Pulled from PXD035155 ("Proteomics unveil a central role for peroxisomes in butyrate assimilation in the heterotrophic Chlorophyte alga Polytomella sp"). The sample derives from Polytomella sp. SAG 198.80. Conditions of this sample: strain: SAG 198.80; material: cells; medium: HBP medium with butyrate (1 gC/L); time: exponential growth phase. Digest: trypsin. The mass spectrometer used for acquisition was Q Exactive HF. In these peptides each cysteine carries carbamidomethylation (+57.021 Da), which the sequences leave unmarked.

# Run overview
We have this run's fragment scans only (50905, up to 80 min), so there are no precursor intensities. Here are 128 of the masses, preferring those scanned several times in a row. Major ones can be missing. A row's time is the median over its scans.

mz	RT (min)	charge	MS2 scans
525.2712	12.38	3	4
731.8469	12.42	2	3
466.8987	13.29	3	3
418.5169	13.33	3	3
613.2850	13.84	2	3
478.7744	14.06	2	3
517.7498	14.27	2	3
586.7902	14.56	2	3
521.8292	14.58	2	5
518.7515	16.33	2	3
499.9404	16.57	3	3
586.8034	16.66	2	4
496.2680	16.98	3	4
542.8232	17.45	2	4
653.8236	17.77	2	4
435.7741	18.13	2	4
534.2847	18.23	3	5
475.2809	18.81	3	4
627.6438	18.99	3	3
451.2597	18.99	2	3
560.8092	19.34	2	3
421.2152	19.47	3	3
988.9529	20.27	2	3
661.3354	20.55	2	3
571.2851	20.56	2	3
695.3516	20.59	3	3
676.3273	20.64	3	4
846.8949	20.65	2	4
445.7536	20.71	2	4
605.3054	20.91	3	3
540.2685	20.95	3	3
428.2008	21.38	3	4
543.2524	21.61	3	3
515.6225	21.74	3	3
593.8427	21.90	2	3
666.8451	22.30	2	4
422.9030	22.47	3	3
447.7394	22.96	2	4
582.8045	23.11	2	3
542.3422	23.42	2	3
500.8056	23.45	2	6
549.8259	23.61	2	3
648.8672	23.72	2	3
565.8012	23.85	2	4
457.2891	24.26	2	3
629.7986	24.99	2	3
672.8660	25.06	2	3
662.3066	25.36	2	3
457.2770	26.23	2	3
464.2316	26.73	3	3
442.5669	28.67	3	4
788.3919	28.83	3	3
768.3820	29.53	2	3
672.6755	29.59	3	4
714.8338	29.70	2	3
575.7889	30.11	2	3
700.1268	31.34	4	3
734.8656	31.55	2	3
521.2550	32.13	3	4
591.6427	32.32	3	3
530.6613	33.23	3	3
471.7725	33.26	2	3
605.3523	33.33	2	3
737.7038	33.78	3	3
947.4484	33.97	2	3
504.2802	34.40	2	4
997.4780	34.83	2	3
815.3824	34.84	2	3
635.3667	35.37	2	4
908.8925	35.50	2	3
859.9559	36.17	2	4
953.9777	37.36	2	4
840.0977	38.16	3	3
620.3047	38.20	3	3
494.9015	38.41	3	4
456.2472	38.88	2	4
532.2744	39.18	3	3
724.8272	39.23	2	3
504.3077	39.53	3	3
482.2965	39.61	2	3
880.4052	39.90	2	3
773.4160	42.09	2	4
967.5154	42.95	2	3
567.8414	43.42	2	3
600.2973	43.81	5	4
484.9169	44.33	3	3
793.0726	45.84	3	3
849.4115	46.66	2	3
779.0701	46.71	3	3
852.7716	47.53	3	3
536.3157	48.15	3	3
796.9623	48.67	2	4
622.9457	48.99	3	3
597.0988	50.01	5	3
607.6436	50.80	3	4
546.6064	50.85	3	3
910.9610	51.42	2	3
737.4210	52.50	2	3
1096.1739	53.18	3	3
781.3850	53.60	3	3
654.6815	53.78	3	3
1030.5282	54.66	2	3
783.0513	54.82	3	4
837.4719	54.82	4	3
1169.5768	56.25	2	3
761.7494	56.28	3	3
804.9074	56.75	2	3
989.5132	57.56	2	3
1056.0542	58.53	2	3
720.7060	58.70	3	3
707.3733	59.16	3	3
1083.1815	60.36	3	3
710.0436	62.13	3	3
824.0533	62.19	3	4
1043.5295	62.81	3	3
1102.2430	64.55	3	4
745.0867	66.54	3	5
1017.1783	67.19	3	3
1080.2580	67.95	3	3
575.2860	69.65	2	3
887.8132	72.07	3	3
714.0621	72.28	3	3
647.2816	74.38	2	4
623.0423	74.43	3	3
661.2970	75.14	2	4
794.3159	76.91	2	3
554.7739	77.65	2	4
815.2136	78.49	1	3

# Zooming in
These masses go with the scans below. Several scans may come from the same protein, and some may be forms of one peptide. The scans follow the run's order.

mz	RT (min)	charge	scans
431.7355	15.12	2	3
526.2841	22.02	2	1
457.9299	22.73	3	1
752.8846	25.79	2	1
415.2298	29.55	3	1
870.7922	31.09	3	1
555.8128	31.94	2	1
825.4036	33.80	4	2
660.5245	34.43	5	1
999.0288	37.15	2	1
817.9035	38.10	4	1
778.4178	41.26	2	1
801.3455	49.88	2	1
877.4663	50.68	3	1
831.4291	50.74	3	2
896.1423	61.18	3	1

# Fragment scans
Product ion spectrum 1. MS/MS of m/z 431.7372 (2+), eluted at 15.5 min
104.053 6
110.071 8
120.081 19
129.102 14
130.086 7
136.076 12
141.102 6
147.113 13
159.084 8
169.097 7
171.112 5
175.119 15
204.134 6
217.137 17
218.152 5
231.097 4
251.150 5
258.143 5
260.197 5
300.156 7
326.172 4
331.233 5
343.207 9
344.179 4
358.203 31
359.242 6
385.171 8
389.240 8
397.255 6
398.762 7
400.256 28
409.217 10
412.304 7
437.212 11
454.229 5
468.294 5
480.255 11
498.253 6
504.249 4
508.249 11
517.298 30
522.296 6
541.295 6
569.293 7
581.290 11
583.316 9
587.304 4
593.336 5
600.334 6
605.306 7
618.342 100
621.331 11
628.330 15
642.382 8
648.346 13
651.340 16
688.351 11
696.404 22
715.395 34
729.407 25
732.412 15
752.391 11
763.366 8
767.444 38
Matched peaks: 147.113 is y1 +K, 218.152 is y2 +A, 331.233 is y3 +L, 517.298 is y5 +GE, 618.342 is y6 +T, 715.395 is y7 +P, 358.203 is y7²⁺, 129.102 is y1-H2O, 130.086 is y1-NH3, 600.334 is y6-H2O, 217.137 is a2, 300.156 is int. GEL, 385.171 is int. PTGE, 498.253 is int. PTGEL, 569.293 is int. PTGELA, 120.081 is imm. F
Sequence: FPTGELAK (99%)

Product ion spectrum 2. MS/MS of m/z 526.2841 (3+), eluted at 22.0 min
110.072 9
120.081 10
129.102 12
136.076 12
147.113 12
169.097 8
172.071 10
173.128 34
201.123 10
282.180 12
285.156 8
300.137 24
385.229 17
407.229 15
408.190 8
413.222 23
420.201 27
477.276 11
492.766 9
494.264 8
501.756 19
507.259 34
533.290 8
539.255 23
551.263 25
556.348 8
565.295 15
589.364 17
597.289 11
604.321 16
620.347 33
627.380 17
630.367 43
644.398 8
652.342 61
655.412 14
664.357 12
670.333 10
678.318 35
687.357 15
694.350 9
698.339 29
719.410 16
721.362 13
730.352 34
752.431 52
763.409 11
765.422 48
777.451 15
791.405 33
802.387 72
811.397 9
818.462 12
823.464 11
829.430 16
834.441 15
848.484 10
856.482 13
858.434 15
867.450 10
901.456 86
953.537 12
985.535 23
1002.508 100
Matched peaks: 147.113 is y1 +K, 408.190 is y3 +M(ox)N, 507.259 is y4 +V, 620.347 is y5 +I, 719.410 is y6 +V, 858.434 is b10, 129.102 is y1-H2O, 556.348 is y5-CH4SO, 655.412 is y6-CH4SO, 698.339 is b8-H2O
Sequence: TAQSGLGTAAVIVM(ox)NK (90%)

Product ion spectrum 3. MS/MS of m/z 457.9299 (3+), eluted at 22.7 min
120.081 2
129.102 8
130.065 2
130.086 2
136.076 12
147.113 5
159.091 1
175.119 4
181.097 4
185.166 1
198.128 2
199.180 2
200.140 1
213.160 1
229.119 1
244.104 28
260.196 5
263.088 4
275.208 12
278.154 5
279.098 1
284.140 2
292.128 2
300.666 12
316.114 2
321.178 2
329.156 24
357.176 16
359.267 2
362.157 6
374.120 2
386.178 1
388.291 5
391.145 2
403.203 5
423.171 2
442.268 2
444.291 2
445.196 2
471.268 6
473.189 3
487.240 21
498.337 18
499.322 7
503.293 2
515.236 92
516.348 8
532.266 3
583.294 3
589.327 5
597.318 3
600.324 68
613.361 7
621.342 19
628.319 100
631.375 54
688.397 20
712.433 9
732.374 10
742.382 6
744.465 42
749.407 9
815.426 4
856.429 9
Matched peaks: 147.113 is y1 +K, 275.208 is y2 +K, 388.291 is y3 +I, 516.348 is y4 +Q, 631.375 is y5 +D, 744.465 is y6 +I, 329.156 is b3 +GRD, 515.236 is b4 +W, 628.319 is b5 +I, 856.429 is b7 +ID, 129.102 is y1-H2O, 130.086 is y1-NH3, 498.337 is y4-H2O, 499.322 is y4-NH3, 613.361 is y5-H2O, 487.240 is a4, 600.324 is a5, 229.119 is int. ID, 357.176 is int. IDQ, 159.091 is imm. W
Sequence: GRDWIIDQIKK (99%)

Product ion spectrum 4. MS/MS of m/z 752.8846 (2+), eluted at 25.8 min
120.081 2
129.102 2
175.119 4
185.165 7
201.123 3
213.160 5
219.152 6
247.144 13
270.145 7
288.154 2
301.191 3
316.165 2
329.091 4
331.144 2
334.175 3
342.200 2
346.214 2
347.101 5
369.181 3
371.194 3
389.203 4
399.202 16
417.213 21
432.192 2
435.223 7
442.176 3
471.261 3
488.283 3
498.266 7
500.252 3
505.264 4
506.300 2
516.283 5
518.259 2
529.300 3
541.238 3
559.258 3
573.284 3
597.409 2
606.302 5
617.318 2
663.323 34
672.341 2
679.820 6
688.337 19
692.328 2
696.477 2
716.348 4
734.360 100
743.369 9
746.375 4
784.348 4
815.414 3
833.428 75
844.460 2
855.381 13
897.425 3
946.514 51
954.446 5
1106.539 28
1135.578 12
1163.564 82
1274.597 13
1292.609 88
Matched peaks: 175.119 is y1 +R, 606.302 is y6, 663.323 is y7 +G, 734.360 is y8 +A, 833.428 is y9 +V, 417.213 is y9²⁺, 946.514 is y10 +L, 1106.539 is y11 +C, 1163.564 is y12 +G, 1292.609 is y13 +E, 213.160 is b2 +LV, 342.200 is b3 +E, 559.258 is b5 +GC, 672.341 is b6 +L, 716.348 is y8-H2O, 815.414 is y9-H2O, 573.284 is y12-H2O²⁺, 1274.597 is y13-H2O, 541.238 is b5-H2O, 185.165 is a2, 329.091 is int. EGC-H2O, 331.144 is int. GCL, 347.101 is int. EGC
Sequence: LVEGCLVAGTAMGAR (99%)

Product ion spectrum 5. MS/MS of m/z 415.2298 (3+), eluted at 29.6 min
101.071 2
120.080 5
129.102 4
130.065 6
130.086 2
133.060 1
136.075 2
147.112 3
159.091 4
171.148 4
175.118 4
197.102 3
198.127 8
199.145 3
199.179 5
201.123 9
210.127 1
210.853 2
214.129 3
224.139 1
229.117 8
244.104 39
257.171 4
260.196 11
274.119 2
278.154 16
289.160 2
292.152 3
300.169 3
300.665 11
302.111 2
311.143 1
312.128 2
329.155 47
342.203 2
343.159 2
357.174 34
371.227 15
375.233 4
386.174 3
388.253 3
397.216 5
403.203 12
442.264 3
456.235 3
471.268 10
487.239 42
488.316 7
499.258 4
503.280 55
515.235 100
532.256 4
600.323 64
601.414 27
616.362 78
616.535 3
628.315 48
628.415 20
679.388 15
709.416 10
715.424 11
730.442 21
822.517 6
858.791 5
Against scan 3, this peptide measures about 128.10 Da lighter. The peaks in common include scan 3's b3, b4, b5 and y1. Shifted by that mass: that scan's y3 to 260.196 (y2 here), y4 to 388.253 (y3 here), y5 to 503.280 (y4 here), y6 to 616.362 (y5 here).
Matched peaks: 147.112 is y1 +K, 260.196 is y2 +I, 388.253 is y3 +Q, 503.280 is y4 +D, 616.362 is y5 +I, 214.129 is b2 +GR, 329.155 is b3 +D, 515.235 is b4 +W, 628.315 is b5 +I, 129.102 is y1-H2O, 130.086 is y1-NH3, 371.227 is y3-NH3, 300.169 is y5-NH3²⁺, 197.102 is b2-NH3, 311.143 is b3-H2O, 312.128 is b3-NH3, 487.239 is a4, 600.323 is a5, 201.123 is int. ID-CO, 229.117 is int. ID, 274.119 is int. DW-CO, 302.111 is int. DW, 342.203 is int. IID, 357.174 is int. IDQ, 101.071 is imm. Q, 159.091 is imm. W
Sequence: GRDWIIDQIK (99%)

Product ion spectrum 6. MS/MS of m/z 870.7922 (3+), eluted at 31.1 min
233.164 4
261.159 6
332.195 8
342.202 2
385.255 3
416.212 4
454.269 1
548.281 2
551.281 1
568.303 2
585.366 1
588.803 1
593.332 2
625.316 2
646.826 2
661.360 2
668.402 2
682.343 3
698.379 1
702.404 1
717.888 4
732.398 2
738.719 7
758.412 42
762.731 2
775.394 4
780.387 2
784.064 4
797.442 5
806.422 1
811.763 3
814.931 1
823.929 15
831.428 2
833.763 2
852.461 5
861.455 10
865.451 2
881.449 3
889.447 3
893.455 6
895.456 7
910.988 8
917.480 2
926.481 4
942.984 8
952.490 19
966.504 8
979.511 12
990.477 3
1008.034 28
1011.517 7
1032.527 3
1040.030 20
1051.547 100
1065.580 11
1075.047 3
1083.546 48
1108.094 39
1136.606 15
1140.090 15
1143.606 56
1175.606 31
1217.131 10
Matched peaks: 385.255 is y3 +PLR, 585.366 is y5 +SI, 732.398 is y6 +M(ox), 861.455 is y7 +E, 990.477 is y8 +E, 893.455 is y15²⁺, 942.984 is y16²⁺ +V, 1011.517 is y17²⁺ +H, 1040.030 is y18²⁺ +G, 1083.546 is y19²⁺ +S, 1140.090 is y20²⁺ +I, 1175.606 is y21²⁺ +A, 261.159 is b2 +LF, 332.195 is b3 +A, 668.402 is y6-CH4SO, 797.442 is y7-CH4SO, 910.988 is y16-CH4SO²⁺, 1008.034 is y18-CH4SO²⁺, 1051.547 is y19-CH4SO²⁺, 1075.047 is y19-NH3²⁺, 1108.094 is y20-CH4SO²⁺, 1143.606 is y21-CH4SO²⁺, 233.164 is a2
Sequence: LFAISGHVNRPVTVEEEM(ox)SIPLR (99%)

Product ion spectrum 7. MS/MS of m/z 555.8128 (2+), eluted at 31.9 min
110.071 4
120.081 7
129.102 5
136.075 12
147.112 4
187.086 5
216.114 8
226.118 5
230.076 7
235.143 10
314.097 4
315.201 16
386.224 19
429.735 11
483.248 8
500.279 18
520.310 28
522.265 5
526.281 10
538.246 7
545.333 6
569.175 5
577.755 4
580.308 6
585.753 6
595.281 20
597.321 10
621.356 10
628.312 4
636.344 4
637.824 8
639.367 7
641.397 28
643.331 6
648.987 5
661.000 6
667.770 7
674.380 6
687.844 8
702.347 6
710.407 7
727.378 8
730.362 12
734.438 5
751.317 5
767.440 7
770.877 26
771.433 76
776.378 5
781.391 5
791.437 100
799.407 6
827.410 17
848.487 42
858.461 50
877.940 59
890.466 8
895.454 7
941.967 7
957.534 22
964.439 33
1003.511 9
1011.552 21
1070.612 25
Matched peaks: 147.112 is y1 +K, 520.310 is y4 +PYL, 621.356 is y5 +T, 734.438 is y6 +L, 848.487 is y7 +N, 1011.552 is y8 +Y, 129.102 is y1-H2O, 235.143 is a2, 136.075 is imm. Y
Sequence: VYNLTPYLK (90%)

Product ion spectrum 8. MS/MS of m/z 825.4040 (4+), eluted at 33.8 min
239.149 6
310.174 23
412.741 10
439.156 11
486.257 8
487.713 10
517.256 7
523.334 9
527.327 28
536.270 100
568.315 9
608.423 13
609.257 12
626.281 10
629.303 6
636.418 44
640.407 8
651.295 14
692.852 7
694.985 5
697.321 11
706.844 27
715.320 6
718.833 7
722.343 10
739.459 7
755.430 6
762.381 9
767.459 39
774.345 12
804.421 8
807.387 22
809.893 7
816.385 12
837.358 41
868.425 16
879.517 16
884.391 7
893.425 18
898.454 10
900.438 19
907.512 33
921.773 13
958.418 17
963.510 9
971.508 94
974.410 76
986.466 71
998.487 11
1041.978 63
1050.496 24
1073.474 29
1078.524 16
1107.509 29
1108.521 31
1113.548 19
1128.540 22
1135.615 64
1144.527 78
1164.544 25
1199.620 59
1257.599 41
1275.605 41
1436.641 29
Matched peaks: 310.174 is y2 +YK, 536.270 is y4 +PE, 651.295 is y5 +D, 837.358 is y7 +AD, 974.410 is y8 +H, 487.713 is y8²⁺, 1073.474 is y9 +V, 1144.527 is y10 +A, 1257.599 is y11 +I, 629.303 is y11²⁺, 893.425 is y16²⁺, 986.466 is y18²⁺ +GE, 1050.496 is y19²⁺ +Q, 1164.544 is y21²⁺ +LD, 636.418 is b6, 767.459 is b7 +M, 412.741 is b8²⁺ +G, 971.508 is b9 +M(ox), 486.257 is b9²⁺, 1199.620 is b11 +LD, 692.852 is b13²⁺ +QG, 1113.548 is b21²⁺, 921.773 is b26³⁺, 1041.978 is y19-NH3²⁺, 907.512 is b9-CH4SO, 1135.615 is b11-CH4SO, 608.423 is a6, 739.459 is a7, 439.156 is int. HADD
Sequence: VR(me)PIGVMGM(ox)LDQGEGDDKLIAVHADDPEYK (60%)

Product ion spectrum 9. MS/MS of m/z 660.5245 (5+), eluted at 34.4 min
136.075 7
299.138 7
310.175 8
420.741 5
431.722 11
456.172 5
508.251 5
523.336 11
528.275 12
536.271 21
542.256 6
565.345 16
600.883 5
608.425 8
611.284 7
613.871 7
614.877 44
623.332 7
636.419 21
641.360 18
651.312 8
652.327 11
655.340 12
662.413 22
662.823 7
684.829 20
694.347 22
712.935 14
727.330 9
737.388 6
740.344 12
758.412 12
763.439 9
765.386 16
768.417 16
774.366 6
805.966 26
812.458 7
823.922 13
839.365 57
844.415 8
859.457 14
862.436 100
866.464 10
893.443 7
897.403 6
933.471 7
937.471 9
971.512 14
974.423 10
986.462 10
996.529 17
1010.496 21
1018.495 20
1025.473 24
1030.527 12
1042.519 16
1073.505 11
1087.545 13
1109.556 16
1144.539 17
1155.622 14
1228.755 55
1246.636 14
Matched peaks: 310.175 is y2 +YK, 536.271 is y4 +PE, 974.423 is y8, 1073.505 is y9 +V, 1144.539 is y10 +A, 893.443 is y16²⁺, 986.462 is y18²⁺ +GE, 1010.496 is y28³⁺, 636.419 is b6, 420.741 is b8²⁺ +M(ox)G, 971.512 is b9 +M, 655.340 is b12-H2O²⁺, 608.425 is a6, 136.075 is imm. Y
Sequence: VR(me)PIGVM(ox)GMLDQGEGDDKLIAVHADDPEYK (25%)

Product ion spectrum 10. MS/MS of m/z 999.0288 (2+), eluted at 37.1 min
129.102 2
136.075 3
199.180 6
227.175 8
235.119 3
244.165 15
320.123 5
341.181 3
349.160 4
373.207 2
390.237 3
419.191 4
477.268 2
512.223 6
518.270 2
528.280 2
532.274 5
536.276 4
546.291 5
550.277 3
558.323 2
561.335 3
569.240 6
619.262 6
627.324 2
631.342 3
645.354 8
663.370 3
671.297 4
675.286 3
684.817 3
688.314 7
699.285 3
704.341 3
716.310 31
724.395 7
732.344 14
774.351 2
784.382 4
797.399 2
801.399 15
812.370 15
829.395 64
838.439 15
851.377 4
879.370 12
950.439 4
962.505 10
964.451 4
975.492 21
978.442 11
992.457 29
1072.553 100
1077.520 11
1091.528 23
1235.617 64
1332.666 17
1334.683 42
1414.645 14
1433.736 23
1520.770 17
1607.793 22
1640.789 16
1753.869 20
Matched peaks: 244.165 is y2 +PK, 561.335 is y5 +GFI, 724.395 is y6 +Y, 838.439 is y7 +N, 975.492 is y8 +H, 1072.553 is y9 +P, 1235.617 is y10 +Y, 1334.683 is y11 +V, 1433.736 is y12 +V, 1520.770 is y13 +S, 1607.793 is y14 +S, 227.175 is b2 +IL, 390.237 is b3 +Y, 477.268 is b4 +S, 663.370 is b6 +SV, 1640.789 is b14, 1753.869 is b15 +I, 129.102 is y1-H2O, 546.291 is b5-H2O, 645.354 is b6-H2O, 199.180 is a2, 235.119 is int. PH, 349.160 is int. PHN, 373.207 is int. SSVV, 512.223 is int. YPHN, 569.240 is int. PHNYG, 716.310 is int. PHNYGF, 136.075 is imm. Y
Sequence: ILYSSVVYPHNYGFIPK (99%)

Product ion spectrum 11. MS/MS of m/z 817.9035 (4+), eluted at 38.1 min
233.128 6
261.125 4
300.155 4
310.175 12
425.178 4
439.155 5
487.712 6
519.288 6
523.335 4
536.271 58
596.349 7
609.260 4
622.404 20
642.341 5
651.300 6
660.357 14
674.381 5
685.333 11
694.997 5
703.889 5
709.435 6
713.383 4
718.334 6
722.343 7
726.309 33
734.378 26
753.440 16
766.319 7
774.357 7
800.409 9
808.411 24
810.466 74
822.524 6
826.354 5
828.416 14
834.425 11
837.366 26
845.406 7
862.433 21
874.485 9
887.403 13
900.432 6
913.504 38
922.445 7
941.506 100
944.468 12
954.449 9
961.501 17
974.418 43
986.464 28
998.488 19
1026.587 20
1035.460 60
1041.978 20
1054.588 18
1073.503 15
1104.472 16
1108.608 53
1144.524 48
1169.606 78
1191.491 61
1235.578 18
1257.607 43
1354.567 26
Matched peaks: 310.175 is y2 +YK, 536.271 is y4 +PE, 651.300 is y5 +D, 766.319 is y6 +D, 837.366 is y7 +A, 974.418 is y8 +H, 487.712 is y8²⁺, 1073.503 is y9 +V, 1144.524 is y10 +A, 1257.607 is y11 +I, 986.464 is y18²⁺, 523.335 is b5, 622.404 is b6 +V, 753.440 is b7 +M, 810.466 is b8 +G, 941.506 is b9 +M, 1054.588 is b10 +L, 1169.606 is b11 +D, 1041.978 is y19-NH3²⁺, 519.288 is b10-NH3²⁺, 913.504 is a9, 1026.587 is a10, 439.155 is int. HADD
Sequence: VRPIGVMGMLDQGEGDDKLIAVHADDPEYK (99%)

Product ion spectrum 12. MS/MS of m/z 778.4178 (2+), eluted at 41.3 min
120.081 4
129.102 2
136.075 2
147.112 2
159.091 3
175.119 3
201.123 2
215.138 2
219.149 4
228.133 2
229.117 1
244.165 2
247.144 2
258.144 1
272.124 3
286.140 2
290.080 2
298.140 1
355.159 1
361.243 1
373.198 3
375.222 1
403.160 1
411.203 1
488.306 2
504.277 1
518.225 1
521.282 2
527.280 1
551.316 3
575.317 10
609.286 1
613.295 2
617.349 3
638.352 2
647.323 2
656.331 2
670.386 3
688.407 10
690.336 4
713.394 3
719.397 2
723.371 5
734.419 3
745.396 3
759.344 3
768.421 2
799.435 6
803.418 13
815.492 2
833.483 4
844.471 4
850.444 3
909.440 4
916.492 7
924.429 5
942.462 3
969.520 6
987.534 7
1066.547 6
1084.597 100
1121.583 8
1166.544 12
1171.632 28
Matched peaks: 175.119 is y1 +R, 504.277 is y4 +SLE, 575.317 is y5 +A, 690.336 is y6 +D, 803.418 is y7 +L, 916.492 is y8 +I, 987.534 is y9 +A, 1084.597 is y10 +P, 1171.632 is y11 +S, 272.124 is b3 +VGD, 969.520 is y9-H2O, 1121.583 is b12-H2O, 129.102 is a2, 201.123 is int. LS, 229.117 is int. DL, 286.140 is int. GDL
Sequence: VGDLSPAILDASLER (99%)

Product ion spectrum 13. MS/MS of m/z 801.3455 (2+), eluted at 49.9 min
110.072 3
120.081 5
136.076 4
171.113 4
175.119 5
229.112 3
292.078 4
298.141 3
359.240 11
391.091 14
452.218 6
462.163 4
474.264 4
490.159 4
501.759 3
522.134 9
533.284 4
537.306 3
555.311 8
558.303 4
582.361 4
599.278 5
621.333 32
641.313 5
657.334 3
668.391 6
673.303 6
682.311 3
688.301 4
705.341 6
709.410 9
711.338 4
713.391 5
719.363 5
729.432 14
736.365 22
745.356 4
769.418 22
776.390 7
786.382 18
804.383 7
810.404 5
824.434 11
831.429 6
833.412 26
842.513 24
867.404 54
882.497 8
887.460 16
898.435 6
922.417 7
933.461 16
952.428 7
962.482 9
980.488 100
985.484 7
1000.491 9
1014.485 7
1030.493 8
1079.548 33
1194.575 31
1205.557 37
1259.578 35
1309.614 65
Matched peaks: 175.119 is y1 +R, 359.240 is y3 +AL, 474.264 is y4 +D, 621.333 is y5 +F, 736.365 is y6 +D, 867.404 is y7 +M, 980.488 is y8 +I, 1079.548 is y9 +V, 1194.575 is y10 +D, 1309.614 is y11 +D, 292.078 is b2 +MC, 522.134 is b4 +DD, 962.482 is y8-H2O, 391.091 is int. CDD, 490.159 is int. CDDV, 120.081 is imm. F
Sequence: MCDDVIMDFDALR picked at isotope +1 (99%)

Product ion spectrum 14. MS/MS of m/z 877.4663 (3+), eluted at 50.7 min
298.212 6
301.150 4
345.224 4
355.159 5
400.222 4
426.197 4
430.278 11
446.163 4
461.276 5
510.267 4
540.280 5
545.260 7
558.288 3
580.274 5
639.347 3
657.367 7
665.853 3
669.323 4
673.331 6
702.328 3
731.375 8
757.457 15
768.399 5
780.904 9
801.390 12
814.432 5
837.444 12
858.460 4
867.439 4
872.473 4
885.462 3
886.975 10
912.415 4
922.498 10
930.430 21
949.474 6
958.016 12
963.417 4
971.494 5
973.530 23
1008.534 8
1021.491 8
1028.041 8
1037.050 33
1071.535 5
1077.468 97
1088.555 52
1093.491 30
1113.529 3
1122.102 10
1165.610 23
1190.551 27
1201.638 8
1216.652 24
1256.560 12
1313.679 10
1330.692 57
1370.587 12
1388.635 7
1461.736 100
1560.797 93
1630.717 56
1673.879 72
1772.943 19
Compared with scan 2, this peptide measures about 1053.55 Da heavier. Shifted by that mass: scan 2's y3 to 1461.736 (y13 here), y4 to 1560.797 (y14 here), y5 to 1673.879 (y15 here), y6 to 1772.943 (y16 here).
Matched peaks: 430.278 is y4, 757.457 is y7 +VID, 872.473 is y8 +D, 973.530 is y9 +T, 1088.555 is y10 +D, 1216.652 is y11 +K, 1330.692 is y12 +N, 665.853 is y12²⁺, 1461.736 is y13 +M, 731.375 is y13²⁺, 1560.797 is y14 +V, 780.904 is y14²⁺, 1673.879 is y15 +I, 837.444 is y15²⁺, 1772.943 is y16 +V, 886.975 is y16²⁺, 922.498 is y17²⁺ +A, 958.016 is y18²⁺ +A, 1008.534 is y19²⁺ +T, 1037.050 is y20²⁺ +G, 1122.102 is y22²⁺ +GL, 1165.610 is y23²⁺ +S, 301.150 is b3 +TAQ, 558.288 is b6 +SGL, 1071.535 is y10-NH3, 1313.679 is y12-NH3, 1028.041 is y20-H2O²⁺, 540.280 is b6-H2O
Sequence: TAQSGLGTAAVIVMNKDTDVIDAIAR (99%)

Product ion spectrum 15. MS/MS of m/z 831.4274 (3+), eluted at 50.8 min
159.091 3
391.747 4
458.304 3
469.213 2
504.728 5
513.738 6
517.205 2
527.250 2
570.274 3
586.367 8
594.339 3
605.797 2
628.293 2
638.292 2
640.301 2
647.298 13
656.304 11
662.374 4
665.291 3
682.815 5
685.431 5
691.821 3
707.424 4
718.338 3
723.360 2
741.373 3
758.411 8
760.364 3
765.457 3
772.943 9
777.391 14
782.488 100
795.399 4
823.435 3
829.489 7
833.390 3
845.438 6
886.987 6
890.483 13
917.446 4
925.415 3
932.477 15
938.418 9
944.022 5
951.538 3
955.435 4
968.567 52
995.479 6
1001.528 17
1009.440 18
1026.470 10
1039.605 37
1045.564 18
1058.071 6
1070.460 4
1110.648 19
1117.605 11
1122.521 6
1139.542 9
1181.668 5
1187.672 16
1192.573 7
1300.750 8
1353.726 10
Matched peaks: 458.304 is y4, 586.367 is y5 +Q, 685.431 is y6 +V, 782.488 is y7 +P, 391.747 is y7²⁺, 968.567 is y8 +W, 1039.605 is y9 +A, 1110.648 is y10 +A, 1181.668 is y11 +A, 1353.726 is y13 +GD, 795.399 is b7, 955.435 is b8 +C, 1026.470 is b9 +A, 513.738 is b9²⁺, 1139.542 is b10 +L, 570.274 is b10²⁺, 656.304 is b12²⁺ +GD, 691.821 is b13²⁺ +A, 765.457 is y7-NH3, 951.538 is y8-NH3, 665.291 is b6-NH3, 777.391 is b7-H2O, 469.213 is b8-H2O²⁺, 1009.440 is b9-NH3, 504.728 is b9-H2O²⁺, 1122.521 is b10-NH3, 647.298 is b12-H2O²⁺, 682.815 is b13-H2O²⁺, 718.338 is b14-H2O²⁺, 159.091 is imm. W
Sequence: QIEGH(ox)TICALGDAAAWPVQGLIR (70%)

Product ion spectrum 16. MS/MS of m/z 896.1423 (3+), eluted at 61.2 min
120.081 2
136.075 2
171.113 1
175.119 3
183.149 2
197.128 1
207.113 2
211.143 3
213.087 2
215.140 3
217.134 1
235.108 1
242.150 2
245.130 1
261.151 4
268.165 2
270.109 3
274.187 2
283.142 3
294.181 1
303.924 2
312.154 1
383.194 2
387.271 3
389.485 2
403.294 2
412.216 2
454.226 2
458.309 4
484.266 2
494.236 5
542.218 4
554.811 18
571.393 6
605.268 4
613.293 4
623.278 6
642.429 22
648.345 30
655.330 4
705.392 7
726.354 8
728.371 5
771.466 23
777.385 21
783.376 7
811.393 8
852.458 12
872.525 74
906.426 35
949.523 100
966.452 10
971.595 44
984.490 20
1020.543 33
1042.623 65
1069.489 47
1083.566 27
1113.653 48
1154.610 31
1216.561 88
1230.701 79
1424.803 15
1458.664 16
Matched peaks: 175.119 is y1 +R, 648.345 is y6, 777.385 is y7 +E, 906.426 is y8 +E, 1069.489 is y9 +Y, 1216.561 is y10 +F, 1083.566 is b9, 1154.610 is b10 +A, 215.140 is a2, 120.081 is imm. F, 136.075 is imm. Y
Sequence: ELPPRDYLVALTVFYEEPTGAFR picked at isotope +3 (90%)

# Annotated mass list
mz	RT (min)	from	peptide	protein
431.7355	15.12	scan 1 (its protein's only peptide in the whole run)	FPTGELAK	Translocon-associated protein subunit alpha (A0A7S0YXF5) (rests on one peptide)
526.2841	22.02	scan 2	TAQSGLGTAAVIVM(ox)NK	NADH dehydrogenase [ubiquinone] flavoprotein 1, mitochondrial (A0A7S0V3A3)
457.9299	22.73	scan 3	GRDWIIDQIKK	NADH dehydrogenase [ubiquinone] flavoprotein 1, mitochondrial (A0A7S0V3A3)
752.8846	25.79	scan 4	LVEGCLVAGTAMGAR	NADH dehydrogenase [ubiquinone] flavoprotein 1, mitochondrial (A0A7S0V3A3)
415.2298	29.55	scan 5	GRDWIIDQIK	NADH dehydrogenase [ubiquinone] flavoprotein 1, mitochondrial (A0A7S0V3A3)
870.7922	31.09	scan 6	LFAISGHVNRPVTVEEEM(ox)SIPLR	NADH dehydrogenase [ubiquinone] flavoprotein 1, mitochondrial (A0A7S0V3A3)
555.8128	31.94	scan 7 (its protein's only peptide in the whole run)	VYNLTPYLK	Cytochrome b5 heme-binding domain-containing protein (A0A7S0YGT7) (rests on one peptide)
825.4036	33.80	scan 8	VR(me)PIGVMGM(ox)LDQGEGDDKLIAVHADDPEYK (uncertain)	inorganic diphosphatase (A0A7S0YRN4), if the peptide is right
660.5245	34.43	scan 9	VR(me)PIGVM(ox)GMLDQGEGDDKLIAVHADDPEYK (only a guess)	inorganic diphosphatase (A0A7S0YRN4), if the peptide is right
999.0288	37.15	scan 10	ILYSSVVYPHNYGFIPK	inorganic diphosphatase (A0A7S0YRN4)
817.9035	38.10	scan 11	VRPIGVMGMLDQGEGDDKLIAVHADDPEYK	inorganic diphosphatase (A0A7S0YRN4)
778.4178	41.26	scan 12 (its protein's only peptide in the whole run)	VGDLSPAILDASLER	Uncharacterized protein (A0A7S0YDG7) (rests on one peptide)
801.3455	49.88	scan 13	MCDDVIMDFDALR picked at isotope +1	NADH dehydrogenase [ubiquinone] flavoprotein 1, mitochondrial (A0A7S0V3A3)
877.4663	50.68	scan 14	TAQSGLGTAAVIVMNKDTDVIDAIAR	NADH dehydrogenase [ubiquinone] flavoprotein 1, mitochondrial (A0A7S0V3A3)
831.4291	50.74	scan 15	QIEGH(ox)TICALGDAAAWPVQGLIR (uncertain)	NADH dehydrogenase [ubiquinone] flavoprotein 1, mitochondrial (A0A7S0V3A3), if the peptide is right
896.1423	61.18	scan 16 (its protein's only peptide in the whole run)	ELPPRDYLVALTVFYEEPTGAFR picked at isotope +3	Translocon-associated protein subunit alpha (A0A7S0YXF5) (rests on one peptide)

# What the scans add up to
- Scans 1 and 16: 2 peptides of Translocon-associated protein subunit alpha (PPAR00522_LOCUS22051, A0A7S0YXF5, Polytomella parva). These scans cover residues 50-57 and 118-140 of its 238 residues.
- Scans 2, 3, 4, 5, 6, 13 and 14: 7 peptides of NADH dehydrogenase [ubiquinone] flavoprotein 1, mitochondrial (PPAR00522_LOCUS14001, A0A7S0V3A3, Polytomella parva). These scans cover residues 77-87, 143-157, 280-302 and 336-374 of its 466 residues. Scan 15 may belong here too.
- Scans 10 and 11: 2 peptides of inorganic diphosphatase (PPAR00522_LOCUS17144, A0A7S0YRN4, Polytomella parva). These scans cover residues 52-68 and 95-124 of its 193 residues. Scans 8 and 9 may belong here too.